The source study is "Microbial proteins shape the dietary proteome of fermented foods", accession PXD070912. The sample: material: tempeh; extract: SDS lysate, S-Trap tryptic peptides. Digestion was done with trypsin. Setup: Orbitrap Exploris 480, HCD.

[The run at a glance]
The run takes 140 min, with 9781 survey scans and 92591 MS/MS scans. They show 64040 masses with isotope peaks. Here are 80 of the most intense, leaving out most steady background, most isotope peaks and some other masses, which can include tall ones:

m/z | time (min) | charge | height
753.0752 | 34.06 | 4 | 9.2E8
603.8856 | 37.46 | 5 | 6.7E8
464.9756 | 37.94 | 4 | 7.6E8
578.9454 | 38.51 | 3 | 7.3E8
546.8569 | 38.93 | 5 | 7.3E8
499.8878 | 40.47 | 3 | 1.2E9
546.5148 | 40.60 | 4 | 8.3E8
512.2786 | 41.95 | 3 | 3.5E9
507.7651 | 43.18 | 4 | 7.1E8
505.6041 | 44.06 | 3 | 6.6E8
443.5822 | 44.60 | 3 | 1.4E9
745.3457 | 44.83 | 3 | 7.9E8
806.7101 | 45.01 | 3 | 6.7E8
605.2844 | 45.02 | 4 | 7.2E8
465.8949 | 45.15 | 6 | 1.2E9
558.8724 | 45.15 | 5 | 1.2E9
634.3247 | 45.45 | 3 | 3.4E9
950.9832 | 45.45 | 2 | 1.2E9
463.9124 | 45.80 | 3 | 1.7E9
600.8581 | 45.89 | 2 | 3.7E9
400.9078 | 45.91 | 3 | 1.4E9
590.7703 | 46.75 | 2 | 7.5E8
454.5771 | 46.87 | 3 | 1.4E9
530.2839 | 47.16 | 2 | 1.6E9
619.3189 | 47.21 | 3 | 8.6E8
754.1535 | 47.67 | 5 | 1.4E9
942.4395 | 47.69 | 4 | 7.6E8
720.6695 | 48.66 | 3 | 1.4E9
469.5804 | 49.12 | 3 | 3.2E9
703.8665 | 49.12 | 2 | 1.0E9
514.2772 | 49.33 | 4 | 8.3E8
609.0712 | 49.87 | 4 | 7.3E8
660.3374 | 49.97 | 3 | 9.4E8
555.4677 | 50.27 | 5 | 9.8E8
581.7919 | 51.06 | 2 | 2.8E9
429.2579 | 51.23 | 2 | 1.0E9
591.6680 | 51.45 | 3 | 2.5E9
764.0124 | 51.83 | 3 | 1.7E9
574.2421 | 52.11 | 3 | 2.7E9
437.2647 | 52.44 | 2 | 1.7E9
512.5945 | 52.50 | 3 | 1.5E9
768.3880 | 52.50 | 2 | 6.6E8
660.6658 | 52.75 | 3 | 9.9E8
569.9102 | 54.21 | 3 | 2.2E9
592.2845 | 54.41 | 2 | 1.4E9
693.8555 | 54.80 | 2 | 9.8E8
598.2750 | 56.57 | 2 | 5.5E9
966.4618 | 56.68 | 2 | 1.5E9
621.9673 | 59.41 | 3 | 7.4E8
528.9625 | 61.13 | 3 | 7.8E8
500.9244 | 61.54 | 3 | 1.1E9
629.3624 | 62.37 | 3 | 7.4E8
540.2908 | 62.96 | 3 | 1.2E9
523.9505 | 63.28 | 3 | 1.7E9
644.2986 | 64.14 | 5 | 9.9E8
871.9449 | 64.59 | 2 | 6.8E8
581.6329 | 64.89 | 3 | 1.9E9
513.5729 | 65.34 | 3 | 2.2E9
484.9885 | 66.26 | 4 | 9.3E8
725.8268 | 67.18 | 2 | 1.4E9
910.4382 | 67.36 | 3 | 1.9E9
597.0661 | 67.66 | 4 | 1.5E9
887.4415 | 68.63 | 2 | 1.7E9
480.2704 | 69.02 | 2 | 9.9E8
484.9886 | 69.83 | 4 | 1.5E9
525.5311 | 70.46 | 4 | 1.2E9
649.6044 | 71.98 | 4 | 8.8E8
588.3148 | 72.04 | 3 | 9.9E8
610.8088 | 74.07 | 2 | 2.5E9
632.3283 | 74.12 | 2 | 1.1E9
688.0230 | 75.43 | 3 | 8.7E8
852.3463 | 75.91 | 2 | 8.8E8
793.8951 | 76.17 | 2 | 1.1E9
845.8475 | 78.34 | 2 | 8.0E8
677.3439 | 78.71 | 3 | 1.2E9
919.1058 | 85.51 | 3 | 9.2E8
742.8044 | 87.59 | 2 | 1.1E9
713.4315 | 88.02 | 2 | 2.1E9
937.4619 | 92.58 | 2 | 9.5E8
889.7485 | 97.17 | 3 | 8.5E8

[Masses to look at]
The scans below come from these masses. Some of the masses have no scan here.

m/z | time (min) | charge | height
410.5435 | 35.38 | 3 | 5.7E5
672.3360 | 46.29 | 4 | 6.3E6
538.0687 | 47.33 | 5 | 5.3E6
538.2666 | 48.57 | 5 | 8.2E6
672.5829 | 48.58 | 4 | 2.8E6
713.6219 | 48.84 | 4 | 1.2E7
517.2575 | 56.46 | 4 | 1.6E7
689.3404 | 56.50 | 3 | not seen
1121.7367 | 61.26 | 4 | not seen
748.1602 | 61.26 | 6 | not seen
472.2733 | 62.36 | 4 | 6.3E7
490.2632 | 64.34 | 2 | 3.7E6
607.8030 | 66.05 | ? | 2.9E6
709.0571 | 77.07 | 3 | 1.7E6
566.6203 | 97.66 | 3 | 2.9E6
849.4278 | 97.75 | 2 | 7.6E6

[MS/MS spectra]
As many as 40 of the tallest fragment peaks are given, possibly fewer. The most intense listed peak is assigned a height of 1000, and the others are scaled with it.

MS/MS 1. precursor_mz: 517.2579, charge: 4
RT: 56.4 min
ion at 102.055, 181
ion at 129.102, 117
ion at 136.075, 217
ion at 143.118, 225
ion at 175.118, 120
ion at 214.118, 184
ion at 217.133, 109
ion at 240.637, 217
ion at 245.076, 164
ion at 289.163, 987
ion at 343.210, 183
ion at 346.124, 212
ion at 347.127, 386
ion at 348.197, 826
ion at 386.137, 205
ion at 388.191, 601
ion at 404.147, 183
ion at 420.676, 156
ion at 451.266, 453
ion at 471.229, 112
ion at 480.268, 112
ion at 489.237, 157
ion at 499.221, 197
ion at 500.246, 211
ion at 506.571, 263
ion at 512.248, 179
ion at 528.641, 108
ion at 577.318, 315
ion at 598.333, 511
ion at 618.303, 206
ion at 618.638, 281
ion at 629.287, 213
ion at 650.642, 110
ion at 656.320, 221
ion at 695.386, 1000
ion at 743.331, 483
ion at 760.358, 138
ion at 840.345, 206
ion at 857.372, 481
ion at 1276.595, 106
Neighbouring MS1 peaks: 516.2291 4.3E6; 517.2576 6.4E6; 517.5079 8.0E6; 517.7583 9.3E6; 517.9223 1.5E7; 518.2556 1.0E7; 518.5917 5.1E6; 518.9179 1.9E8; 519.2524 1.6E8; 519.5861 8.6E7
Proposed peptides:
1) VNLERPMYLEEDPHAPR | very likely
Assigned peaks: 175.118 is y1, 343.210 is y3, 480.268 is y4, 240.637 is y4^2+, 577.318 is y5, 289.163 is y5^2+, 618.303 is y15^3+, 656.320 is y16^3+, 214.118 is b2, 102.055 is E immonium, 136.075 is Y immonium, 618.638 is y15^3+ isotope
Likely interfering peptide: VREDENNPFYLR (3+, m/z 517.92): 451.266 is y3, 500.246 is b4, 598.333 is y4, 629.287 is b5, 695.386 is y5, 743.331 is b6, 857.372 is b7

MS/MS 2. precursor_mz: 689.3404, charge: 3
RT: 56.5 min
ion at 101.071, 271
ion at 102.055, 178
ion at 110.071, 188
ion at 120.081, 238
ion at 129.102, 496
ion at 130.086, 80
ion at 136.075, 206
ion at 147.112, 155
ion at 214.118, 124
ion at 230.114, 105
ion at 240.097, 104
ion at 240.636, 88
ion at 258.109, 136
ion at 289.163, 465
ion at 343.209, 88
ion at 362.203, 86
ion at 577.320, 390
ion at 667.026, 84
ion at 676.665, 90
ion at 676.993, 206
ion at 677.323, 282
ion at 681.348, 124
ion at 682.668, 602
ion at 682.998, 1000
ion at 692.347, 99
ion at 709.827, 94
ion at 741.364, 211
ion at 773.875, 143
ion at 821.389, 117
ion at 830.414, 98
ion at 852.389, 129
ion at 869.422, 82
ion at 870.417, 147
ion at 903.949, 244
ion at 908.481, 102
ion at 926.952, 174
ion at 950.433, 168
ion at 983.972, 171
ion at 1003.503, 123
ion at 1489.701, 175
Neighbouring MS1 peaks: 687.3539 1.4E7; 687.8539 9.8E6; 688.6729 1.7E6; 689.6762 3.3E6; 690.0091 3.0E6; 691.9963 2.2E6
The same neutral mass as scan 1, in a different charge state and at about the same time. The peaks in common include scan 1's b2, y3, y4^2+, y5 and y5^2+.
Proposed peptides:
1) VNLERPMYLEEDPHAPR | near certain
Assigned peaks: 343.209 is y3, 240.636 is y4^2+, 577.320 is y5, 289.163 is y5^2+, 692.347 is y6, 821.389 is y7, 950.433 is y8, 870.417 is y14^2+, 926.952 is y15^2+, 983.972 is y16^2+, 214.118 is b2, 1003.503 is b8, 1489.701 is b12, 102.055 is E immonium, 110.071 is H immonium, 136.075 is Y immonium

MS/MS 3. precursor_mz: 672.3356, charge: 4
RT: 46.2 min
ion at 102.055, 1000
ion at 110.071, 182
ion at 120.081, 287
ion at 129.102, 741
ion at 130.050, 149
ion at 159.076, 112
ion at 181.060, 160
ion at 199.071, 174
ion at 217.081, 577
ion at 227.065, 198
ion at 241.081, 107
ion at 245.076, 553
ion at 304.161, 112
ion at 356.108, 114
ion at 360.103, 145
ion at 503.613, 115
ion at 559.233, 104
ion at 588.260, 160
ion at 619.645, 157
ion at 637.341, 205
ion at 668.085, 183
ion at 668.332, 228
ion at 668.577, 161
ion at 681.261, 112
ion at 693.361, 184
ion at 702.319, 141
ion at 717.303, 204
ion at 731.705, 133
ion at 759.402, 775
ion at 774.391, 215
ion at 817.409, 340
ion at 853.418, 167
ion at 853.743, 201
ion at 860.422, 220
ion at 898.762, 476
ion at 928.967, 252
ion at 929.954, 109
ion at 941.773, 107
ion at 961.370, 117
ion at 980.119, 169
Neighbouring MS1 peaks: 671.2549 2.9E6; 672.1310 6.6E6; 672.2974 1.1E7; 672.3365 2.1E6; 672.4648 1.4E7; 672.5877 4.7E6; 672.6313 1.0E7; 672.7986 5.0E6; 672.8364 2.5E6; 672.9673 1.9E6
Proposed peptides:
1) KDQNSEKPGEVYVPRDENFGHLK | toss-up
Assigned peaks: 928.967 is y16^2+, 619.645 is y16^3+, 853.418 is y22^3+, 702.319 is b6, 129.102 is y1-18, 668.085 is parent-17^4+, 102.055 is E immonium, 110.071 is H immonium, 120.081 is F immonium, 668.332 is parent-17^4+ isotope, 668.577 is parent-17^4+ 2nd isotope

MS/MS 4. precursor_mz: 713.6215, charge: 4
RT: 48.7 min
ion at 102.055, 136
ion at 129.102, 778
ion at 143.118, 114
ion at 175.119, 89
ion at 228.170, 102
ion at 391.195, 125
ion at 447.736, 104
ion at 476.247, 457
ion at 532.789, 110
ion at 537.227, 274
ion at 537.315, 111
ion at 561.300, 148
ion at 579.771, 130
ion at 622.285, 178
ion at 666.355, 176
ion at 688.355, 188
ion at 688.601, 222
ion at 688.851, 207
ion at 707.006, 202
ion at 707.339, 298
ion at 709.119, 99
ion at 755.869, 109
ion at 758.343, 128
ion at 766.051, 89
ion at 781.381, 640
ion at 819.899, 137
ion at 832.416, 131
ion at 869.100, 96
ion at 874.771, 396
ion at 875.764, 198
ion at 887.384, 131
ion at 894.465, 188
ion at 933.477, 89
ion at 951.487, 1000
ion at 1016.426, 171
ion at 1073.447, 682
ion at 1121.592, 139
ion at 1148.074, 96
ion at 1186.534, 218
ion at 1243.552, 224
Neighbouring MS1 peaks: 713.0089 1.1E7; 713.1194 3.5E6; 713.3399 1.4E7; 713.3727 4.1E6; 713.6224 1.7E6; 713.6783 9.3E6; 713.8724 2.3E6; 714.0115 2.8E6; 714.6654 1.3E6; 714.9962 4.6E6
Proposed peptides:
1) LLSPIFGRNSQITSRDDGIEDYKAR | toss-up
2) LLSPIFGRNSQLTSRDDGIEDYKAR | toss-up
I/L variants: identical fragment masses.
Assigned peaks (first sequence): 175.119 is y1, 537.315 is y4, 781.381 is y6, 391.195 is y6^2+, 894.465 is y7, 447.736 is y7^2+, 951.487 is y8, 476.247 is y8^2+, 819.899 is y14^2+, 875.764 is y23^3+, 933.477 is y8-18, 709.119 is parent-18^4+, 102.055 is E immonium
Likely interfering peptide: SGEERAQEEGIGIDESKFR (3+, m/z 713.01): 666.355 is y5, 758.343 is b7, 887.384 is b8, 1016.426 is b9, 1073.447 is b10, 1121.592 is y10, 1186.534 is b11, 1243.552 is b12

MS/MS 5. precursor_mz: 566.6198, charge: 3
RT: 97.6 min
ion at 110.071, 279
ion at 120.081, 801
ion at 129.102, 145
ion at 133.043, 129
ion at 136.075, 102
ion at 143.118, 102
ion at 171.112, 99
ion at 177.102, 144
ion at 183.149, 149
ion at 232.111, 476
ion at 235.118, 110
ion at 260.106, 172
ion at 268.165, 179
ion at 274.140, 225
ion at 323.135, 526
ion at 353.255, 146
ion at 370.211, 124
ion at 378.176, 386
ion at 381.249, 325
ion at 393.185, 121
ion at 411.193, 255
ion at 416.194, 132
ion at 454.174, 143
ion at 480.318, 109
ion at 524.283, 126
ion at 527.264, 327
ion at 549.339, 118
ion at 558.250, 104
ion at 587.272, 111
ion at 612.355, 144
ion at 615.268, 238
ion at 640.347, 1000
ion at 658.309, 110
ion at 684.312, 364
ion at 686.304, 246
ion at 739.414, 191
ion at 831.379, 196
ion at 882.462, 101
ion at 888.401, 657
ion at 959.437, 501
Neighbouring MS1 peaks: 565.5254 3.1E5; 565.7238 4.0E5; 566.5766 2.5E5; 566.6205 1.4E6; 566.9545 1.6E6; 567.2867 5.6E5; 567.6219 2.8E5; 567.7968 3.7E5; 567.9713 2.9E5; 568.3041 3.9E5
Proposed peptides:
1) C(+57.02)VPIGLVAGFC(+57.02)IHPTG | near certain
Assigned peaks: 274.140 is y3, 411.193 is y4, 524.283 is y5, 684.312 is y6, 831.379 is y7, 416.194 is y7^2+, 888.401 is y8, 959.437 is y9, 260.106 is b2, 527.264 is b5, 640.347 is b6, 739.414 is b7, 393.185 is y4-18, 133.043 is a1, 232.111 is a2, 612.355 is a6, 143.118 is int. IG-28, 171.112 is int. IG, 235.118 is int. HP, 268.165 is int. PIG, 381.249 is int. PIGL, 480.318 is int. PIGLV, 558.250 is int. FC(+57.02)IH, 110.071 is H immonium, 120.081 is F immonium

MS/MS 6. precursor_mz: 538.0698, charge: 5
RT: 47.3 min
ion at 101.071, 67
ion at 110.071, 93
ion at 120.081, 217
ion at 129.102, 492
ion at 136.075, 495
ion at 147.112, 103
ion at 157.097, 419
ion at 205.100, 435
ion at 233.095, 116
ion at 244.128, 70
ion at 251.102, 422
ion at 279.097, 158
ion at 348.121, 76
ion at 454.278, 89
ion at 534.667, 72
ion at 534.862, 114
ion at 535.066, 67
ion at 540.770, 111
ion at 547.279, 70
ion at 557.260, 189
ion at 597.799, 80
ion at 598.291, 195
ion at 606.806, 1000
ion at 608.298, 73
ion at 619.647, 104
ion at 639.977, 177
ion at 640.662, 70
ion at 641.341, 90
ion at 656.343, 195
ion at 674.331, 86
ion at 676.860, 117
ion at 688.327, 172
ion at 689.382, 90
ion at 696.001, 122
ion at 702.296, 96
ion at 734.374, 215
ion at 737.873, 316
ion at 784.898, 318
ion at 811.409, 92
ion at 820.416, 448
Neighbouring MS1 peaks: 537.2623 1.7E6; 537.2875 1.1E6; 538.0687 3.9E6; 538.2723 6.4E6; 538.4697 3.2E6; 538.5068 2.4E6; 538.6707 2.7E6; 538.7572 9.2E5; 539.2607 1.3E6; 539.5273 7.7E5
Proposed peptides:
1) KDQNSEKPGEVYVPRDENFGHLK | near certain
Assigned peaks: 147.112 is y1, 454.278 is y4, 656.343 is y11^2+, 619.647 is y16^3+, 734.374 is y19^3+, 244.128 is b2, 702.296 is b6, 557.260 is b10^2+, 688.327 is b12^2+, 696.001 is b18^3+, 129.102 is y1-18, 534.667 is parent-17^5+, 101.071 is Q immonium, 110.071 is H immonium, 120.081 is F immonium, 136.075 is Y immonium

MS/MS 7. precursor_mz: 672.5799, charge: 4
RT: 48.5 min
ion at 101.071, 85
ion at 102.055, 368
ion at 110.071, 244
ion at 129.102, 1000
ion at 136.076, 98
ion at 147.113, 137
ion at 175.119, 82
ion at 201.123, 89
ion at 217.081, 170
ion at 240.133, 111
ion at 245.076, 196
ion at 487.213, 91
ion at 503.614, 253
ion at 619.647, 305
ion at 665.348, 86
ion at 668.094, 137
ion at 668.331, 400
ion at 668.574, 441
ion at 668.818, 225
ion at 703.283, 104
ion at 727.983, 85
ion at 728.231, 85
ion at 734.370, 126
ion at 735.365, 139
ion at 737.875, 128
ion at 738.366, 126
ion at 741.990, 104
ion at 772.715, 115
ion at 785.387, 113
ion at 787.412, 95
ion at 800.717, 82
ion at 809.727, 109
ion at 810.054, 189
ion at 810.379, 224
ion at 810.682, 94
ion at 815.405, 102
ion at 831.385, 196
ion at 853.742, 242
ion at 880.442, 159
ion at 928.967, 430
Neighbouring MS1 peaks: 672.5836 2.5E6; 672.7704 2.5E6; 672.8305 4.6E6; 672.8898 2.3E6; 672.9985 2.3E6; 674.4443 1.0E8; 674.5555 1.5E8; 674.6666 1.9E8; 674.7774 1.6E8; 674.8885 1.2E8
Relative to scan 6, the neutral mass is about 0.98 Da heavier. Shared peaks include scan 6's y1, y16^3+ and y19^3+. Moved by the same mass: scan 6's b6 to 703.283.
Proposed peptides:
1) KDQN(+0.98)SEKPGEVYVPRDENFGHLK | likely
2) KDQ(+0.98)NSEKPGEVYVPRDENFGHLK | long shot
These differ only in where the modification sits.
Assigned peaks (first sequence): 147.113 is y1, 201.123 is y5^3+, 737.875 is y12^2+, 787.412 is y13^2+, 880.442 is y15^2+, 928.967 is y16^2+, 619.647 is y16^3+, 734.370 is y19^3+, 772.715 is y20^3+, 815.405 is y21^3+, 853.742 is y22^3+, 487.213 is b4, 703.283 is b6, 831.385 is b7, 810.054 is b21^3+, 129.102 is y1-18, 668.331 is parent-17^4+, 217.081 is int. SE, 245.076 is int. DE, 101.071 is Q immonium, 102.055 is E immonium, 110.071 is H immonium, 136.076 is Y immonium

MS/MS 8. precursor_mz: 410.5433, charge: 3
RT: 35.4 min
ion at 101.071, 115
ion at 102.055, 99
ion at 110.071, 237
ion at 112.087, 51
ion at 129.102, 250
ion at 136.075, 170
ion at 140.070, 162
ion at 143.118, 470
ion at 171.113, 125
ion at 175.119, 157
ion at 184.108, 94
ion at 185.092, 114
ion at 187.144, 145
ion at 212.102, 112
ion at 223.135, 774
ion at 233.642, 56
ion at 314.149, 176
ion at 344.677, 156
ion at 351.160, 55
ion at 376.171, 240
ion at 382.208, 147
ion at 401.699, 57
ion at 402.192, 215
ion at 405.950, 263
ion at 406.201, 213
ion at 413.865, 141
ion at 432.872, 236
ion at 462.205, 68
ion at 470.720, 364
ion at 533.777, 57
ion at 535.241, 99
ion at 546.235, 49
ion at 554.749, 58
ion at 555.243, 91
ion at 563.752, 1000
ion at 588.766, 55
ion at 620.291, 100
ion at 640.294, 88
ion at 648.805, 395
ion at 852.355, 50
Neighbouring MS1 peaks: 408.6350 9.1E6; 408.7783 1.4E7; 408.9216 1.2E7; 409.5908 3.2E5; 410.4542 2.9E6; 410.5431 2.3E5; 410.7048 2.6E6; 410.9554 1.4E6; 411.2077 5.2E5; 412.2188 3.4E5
Proposed peptides:
1) YKDLEDYKR | very likely
Assigned peaks: 175.119 is y1, 233.642 is y3^2+, 533.777 is y8^2+, 102.055 is E immonium, 112.087 is R-17 immonium, 136.075 is Y immonium

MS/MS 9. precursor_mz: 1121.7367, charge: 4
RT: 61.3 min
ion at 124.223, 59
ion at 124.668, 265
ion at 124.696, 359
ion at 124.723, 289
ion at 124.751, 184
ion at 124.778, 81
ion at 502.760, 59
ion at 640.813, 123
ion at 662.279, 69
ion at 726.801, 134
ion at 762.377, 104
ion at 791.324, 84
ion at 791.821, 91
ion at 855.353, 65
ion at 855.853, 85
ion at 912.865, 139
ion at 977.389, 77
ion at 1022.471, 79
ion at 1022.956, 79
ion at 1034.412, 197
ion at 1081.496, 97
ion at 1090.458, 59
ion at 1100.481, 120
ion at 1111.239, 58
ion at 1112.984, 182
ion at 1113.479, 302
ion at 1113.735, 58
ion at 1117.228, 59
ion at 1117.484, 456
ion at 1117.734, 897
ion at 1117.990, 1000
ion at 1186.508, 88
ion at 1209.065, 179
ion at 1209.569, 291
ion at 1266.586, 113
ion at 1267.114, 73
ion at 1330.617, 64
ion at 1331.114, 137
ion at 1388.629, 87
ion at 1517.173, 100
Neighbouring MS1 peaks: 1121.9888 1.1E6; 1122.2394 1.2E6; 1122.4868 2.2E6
Proposed peptides:
1) EREEEQQEQHEEQDENPYIFEEDKDFETRVETEGGR | very likely
Assigned peaks: 502.760 is y9^2+, 640.813 is y11^2+, 762.377 is y13^2+, 1022.471 is y17^2+, 1209.065 is y20^2+, 1330.617 is y22^2+, 1186.508 is b9, 662.279 is b10^2+, 726.801 is b11^2+, 791.324 is b12^2+, 855.353 is b13^2+, 912.865 is b14^2+, 977.389 is b15^2+, 1034.412 is b16^2+, 1117.228 is parent-18^4+, 1117.484 is parent-17^4+, 791.821 is b12^2+ isotope, 855.853 is b13^2+ isotope, 1117.734 is parent-17^4+ isotope, 1117.990 is parent-17^4+ 2nd isotope, 1209.569 is y20^2+ isotope, 1331.114 is y22^2+ isotope

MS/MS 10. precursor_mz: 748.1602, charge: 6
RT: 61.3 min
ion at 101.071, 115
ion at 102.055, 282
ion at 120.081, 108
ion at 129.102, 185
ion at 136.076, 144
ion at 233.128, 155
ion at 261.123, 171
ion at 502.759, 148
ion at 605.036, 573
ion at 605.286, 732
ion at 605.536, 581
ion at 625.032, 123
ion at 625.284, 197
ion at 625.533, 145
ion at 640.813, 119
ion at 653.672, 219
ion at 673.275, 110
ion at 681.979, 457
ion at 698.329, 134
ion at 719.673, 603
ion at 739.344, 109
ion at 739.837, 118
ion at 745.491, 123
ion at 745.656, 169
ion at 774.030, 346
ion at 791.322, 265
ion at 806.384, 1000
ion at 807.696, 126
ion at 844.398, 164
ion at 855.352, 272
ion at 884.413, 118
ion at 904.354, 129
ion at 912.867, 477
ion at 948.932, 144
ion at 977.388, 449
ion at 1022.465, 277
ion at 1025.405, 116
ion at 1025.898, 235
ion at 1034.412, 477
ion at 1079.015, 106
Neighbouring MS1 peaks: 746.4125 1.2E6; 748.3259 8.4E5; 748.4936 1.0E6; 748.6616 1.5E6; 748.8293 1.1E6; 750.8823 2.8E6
Same neutral mass as scan 9, in a different charge state and at about the same time. The peaks in common include scan 9's b12^2+, b13^2+, b14^2+, b15^2+, b16^2+, y9^2+, y11^2+ and y17^2+.
Proposed peptides:
1) EREEEQQEQHEEQDENPYIFEEDKDFETRVETEGGR | very likely
Assigned peaks: 502.759 is y9^2+, 640.813 is y11^2+, 698.329 is y12^2+, 884.413 is y15^2+, 948.932 is y16^2+, 1022.465 is y17^2+, 681.979 is y17^3+, 1079.015 is y18^2+, 719.673 is y18^3+, 774.030 is y19^3+, 806.384 is y20^3+, 844.398 is y21^3+, 673.275 is b5, 791.322 is b12^2+, 855.352 is b13^2+, 912.867 is b14^2+, 977.388 is b15^2+, 1034.412 is b16^2+, 904.354 is b14-17^2+, 1025.405 is b16-18^2+, 1025.898 is b16-17^2+, 102.055 is a1, 233.128 is int. PY-28, 261.123 is int. PY, 101.071 is Q immonium, 120.081 is F immonium, 136.076 is Y immonium

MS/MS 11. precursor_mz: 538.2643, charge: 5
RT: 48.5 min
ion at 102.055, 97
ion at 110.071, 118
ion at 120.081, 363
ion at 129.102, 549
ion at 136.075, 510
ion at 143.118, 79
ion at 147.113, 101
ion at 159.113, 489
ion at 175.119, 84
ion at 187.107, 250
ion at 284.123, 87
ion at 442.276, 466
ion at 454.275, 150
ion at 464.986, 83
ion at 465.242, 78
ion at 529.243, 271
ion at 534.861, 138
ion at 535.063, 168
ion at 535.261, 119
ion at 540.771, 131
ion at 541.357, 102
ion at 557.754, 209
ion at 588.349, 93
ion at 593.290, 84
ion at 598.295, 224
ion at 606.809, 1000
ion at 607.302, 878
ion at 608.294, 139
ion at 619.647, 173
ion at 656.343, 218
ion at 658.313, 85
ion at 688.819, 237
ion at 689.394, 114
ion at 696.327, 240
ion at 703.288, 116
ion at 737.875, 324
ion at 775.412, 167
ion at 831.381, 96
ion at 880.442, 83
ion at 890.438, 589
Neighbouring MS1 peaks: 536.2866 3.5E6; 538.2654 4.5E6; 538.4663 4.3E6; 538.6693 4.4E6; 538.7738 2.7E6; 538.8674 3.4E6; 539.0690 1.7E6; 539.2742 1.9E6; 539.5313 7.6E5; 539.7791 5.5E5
Compared with scan 6, the neutral mass is about 0.97 Da heavier. The peaks in common include scan 6's y1, y4, y11^2+ and y16^3+. Moved by the same mass, divided by the ion's charge: that scan's b10^2+ to 557.754, b12^2+ to 688.819, b18^3+ to 696.327.
Proposed peptides:
1) KDQN(+0.98)SEKPGEVYVPRDENFGHLK | likely
2) KDQ(+0.98)NSEKPGEVYVPRDENFGHLK | long shot
These differ only in where the modification sits.
Assigned peaks (first sequence): 147.113 is y1, 454.275 is y4, 606.809 is y10^2+, 656.343 is y11^2+, 737.875 is y12^2+, 880.442 is y15^2+, 619.647 is y16^3+, 703.288 is b6, 831.381 is b7, 557.754 is b10^2+, 688.819 is b12^2+, 658.313 is b17^3+, 696.327 is b18^3+, 129.102 is y1-18, 534.861 is parent-17^5+, 284.123 is int. PGE, 102.055 is E immonium, 110.071 is H immonium, 120.081 is F immonium, 136.075 is Y immonium, 535.063 is parent-17^5+ isotope, 535.261 is parent-17^5+ 2nd isotope

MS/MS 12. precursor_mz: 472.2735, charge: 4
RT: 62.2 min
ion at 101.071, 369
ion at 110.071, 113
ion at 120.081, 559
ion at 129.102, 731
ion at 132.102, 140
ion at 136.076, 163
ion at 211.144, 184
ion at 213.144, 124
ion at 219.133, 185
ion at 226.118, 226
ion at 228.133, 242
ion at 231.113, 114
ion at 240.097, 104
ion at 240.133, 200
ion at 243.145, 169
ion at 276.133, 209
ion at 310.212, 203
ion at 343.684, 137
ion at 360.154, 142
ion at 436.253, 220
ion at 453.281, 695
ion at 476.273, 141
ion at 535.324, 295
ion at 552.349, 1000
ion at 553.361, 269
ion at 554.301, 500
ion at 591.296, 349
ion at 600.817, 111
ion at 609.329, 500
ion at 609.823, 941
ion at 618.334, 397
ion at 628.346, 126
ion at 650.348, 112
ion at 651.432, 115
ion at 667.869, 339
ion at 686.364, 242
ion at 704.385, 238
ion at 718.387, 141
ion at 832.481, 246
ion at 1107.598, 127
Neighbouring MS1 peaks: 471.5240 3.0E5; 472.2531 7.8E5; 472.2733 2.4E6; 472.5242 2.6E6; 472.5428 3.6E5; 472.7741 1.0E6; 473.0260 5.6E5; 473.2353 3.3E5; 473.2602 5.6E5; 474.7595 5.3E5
Proposed peptides:
1) KKQALLDM(+15.99)LPTLTELR | toss-up
Assigned peaks: 129.102 is b2^2+, 628.346 is b11^2+, 650.348 is y11-18^2+, 552.349 is b5-17, 101.071 is Q immonium

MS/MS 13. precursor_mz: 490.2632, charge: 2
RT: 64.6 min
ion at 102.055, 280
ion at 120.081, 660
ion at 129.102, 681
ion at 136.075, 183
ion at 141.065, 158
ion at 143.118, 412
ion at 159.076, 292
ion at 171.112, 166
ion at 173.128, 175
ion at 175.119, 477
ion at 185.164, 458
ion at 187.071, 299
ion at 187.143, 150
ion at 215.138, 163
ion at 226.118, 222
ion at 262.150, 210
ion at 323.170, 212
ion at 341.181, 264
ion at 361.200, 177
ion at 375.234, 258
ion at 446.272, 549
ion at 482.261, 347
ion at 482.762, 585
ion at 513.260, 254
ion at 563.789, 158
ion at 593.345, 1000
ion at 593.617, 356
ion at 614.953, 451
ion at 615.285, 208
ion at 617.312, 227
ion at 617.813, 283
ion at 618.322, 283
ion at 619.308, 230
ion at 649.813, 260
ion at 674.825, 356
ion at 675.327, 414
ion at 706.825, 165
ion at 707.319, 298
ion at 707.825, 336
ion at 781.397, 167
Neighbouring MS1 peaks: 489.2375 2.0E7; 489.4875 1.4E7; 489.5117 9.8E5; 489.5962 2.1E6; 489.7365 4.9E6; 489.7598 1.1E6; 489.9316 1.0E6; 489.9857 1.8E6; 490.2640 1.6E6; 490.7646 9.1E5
Proposed peptides:
1) EGSIFAISR | near certain
Assigned peaks: 175.119 is y1, 262.150 is y2, 375.234 is y3, 446.272 is y4, 593.345 is y5, 187.071 is b2, 102.055 is a1, 159.076 is a2, 120.081 is F immonium

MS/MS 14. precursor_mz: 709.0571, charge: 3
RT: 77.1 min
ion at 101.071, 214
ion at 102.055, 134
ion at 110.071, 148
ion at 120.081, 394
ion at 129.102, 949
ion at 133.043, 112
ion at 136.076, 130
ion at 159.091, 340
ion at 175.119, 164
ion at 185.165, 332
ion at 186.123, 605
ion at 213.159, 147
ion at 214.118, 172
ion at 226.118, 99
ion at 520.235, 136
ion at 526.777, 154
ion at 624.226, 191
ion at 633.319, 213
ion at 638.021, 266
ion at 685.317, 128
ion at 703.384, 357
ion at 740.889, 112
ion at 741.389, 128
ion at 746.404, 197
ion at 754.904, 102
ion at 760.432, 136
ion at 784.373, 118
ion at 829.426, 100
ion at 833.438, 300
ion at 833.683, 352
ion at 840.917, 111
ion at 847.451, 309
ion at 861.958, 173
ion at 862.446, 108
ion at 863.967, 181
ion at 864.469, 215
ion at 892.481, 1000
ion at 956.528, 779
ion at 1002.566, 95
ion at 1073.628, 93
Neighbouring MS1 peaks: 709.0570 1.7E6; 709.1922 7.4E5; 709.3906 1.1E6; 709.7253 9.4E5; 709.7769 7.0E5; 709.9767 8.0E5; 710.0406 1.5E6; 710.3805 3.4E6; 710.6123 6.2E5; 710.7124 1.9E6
Proposed peptides:
1) NVKGPVREGDILTLLESER | near certain
Assigned peaks: 175.119 is y1, 520.235 is y4, 633.319 is y5, 746.404 is y6, 847.451 is y7, 1073.628 is y9, 863.967 is y15^2+, 892.481 is y16^2+, 956.528 is y17^2+, 638.021 is y17^3+, 214.118 is b2, 526.777 is b10^2+, 186.123 is a2, 703.384 is parent-17^3+, 102.055 is E immonium, 864.469 is y15^2+ isotope

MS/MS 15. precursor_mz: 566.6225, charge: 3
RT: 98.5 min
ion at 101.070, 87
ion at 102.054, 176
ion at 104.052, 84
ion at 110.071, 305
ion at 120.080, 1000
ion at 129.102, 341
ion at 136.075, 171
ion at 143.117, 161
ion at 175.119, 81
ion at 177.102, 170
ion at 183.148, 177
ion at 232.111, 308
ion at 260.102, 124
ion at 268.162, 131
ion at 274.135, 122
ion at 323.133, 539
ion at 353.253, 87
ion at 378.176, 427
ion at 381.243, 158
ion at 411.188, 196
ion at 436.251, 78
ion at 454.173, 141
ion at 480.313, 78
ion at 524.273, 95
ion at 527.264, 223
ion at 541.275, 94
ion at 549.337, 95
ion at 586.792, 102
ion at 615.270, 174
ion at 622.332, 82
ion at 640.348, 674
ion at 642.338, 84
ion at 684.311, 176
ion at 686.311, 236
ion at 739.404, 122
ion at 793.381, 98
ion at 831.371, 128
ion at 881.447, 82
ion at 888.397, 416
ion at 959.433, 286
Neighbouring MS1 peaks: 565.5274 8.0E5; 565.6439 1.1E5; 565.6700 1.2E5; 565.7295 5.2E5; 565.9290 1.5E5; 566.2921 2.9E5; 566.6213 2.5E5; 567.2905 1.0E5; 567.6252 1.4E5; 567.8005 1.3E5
The same precursor as scan 5. The peaks in common include that scan's b7, y3, y4, y5, y6, y7, y8 and y9.
Proposed peptides:
1) C(+57.02)VPIGLVAGFC(+57.02)IHPTG | near certain
Assigned peaks: 274.135 is y3, 411.188 is y4, 524.273 is y5, 684.311 is y6, 831.371 is y7, 888.397 is y8, 959.433 is y9, 260.102 is b2, 527.264 is b5, 640.348 is b6, 739.404 is b7, 622.332 is b6-18, 232.111 is a2, 268.162 is int. PIG, 381.243 is int. PIGL, 480.313 is int. PIGLV, 110.071 is H immonium, 120.080 is F immonium

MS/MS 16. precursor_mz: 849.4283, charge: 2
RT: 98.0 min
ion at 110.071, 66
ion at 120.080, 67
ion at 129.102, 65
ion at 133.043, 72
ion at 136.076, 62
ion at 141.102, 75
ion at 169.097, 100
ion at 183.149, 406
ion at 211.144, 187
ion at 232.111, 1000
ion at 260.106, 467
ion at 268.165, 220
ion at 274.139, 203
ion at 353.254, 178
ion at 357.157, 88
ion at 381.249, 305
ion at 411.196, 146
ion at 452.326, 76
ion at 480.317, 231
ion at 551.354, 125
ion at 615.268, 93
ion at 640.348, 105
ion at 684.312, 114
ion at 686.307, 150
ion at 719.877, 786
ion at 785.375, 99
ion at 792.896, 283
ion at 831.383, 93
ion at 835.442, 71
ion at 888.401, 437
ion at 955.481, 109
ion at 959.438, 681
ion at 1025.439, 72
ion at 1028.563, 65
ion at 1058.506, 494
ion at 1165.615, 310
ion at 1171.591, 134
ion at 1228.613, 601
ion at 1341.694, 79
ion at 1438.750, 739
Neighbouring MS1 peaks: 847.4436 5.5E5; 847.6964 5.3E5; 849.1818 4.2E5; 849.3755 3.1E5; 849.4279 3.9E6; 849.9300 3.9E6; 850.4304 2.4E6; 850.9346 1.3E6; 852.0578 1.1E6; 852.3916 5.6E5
Same neutral mass as scan 15, in a different charge state. Recurring here: that scan's b2, b6, y3, y4, y6, y7, y8 and y9.
Proposed peptides:
1) C(+57.02)VPIGLVAGFC(+57.02)IHPTG | near certain
Assigned peaks: 274.139 is y3, 411.196 is y4, 684.312 is y6, 831.383 is y7, 888.401 is y8, 959.438 is y9, 1058.506 is y10, 1171.591 is y11, 1228.613 is y12, 1341.694 is y13, 1438.750 is y14, 719.877 is y14^2+, 260.106 is b2, 357.157 is b3, 640.348 is b6, 133.043 is a1, 232.111 is a2, 183.149 is int. PI-28, 211.144 is int. PI, 268.165 is int. PIG, 381.249 is int. PIGL, 480.317 is int. PIGLV, 551.354 is int. PIGLVA, 110.071 is H immonium, 120.080 is F immonium

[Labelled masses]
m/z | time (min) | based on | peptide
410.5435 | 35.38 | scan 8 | YKDLEDYKR
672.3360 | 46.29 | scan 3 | KDQNSEKPGEVYVPRDENFGHLK (uncertain)
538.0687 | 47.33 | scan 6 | KDQNSEKPGEVYVPRDENFGHLK
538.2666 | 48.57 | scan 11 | KDQN(+0.98)SEKPGEVYVPRDENFGHLK (site uncertain)
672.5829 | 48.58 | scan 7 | KDQN(+0.98)SEKPGEVYVPRDENFGHLK (site uncertain)
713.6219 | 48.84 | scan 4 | LLSPIFGRNSQITSRDDGIEDYKAR (I or L uncertain)
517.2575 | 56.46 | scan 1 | VNLERPMYLEEDPHAPR
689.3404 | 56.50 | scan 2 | VNLERPMYLEEDPHAPR
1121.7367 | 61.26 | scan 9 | EREEEQQEQHEEQDENPYIFEEDKDFETRVETEGGR
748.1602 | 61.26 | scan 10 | EREEEQQEQHEEQDENPYIFEEDKDFETRVETEGGR
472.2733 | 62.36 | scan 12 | KKQALLDM(+15.99)LPTLTELR (only a guess)
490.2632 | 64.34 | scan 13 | EGSIFAISR
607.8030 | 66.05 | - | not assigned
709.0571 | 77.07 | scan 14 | NVKGPVREGDILTLLESER
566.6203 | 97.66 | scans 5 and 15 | C(+57.02)VPIGLVAGFC(+57.02)IHPTG
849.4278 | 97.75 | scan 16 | C(+57.02)VPIGLVAGFC(+57.02)IHPTG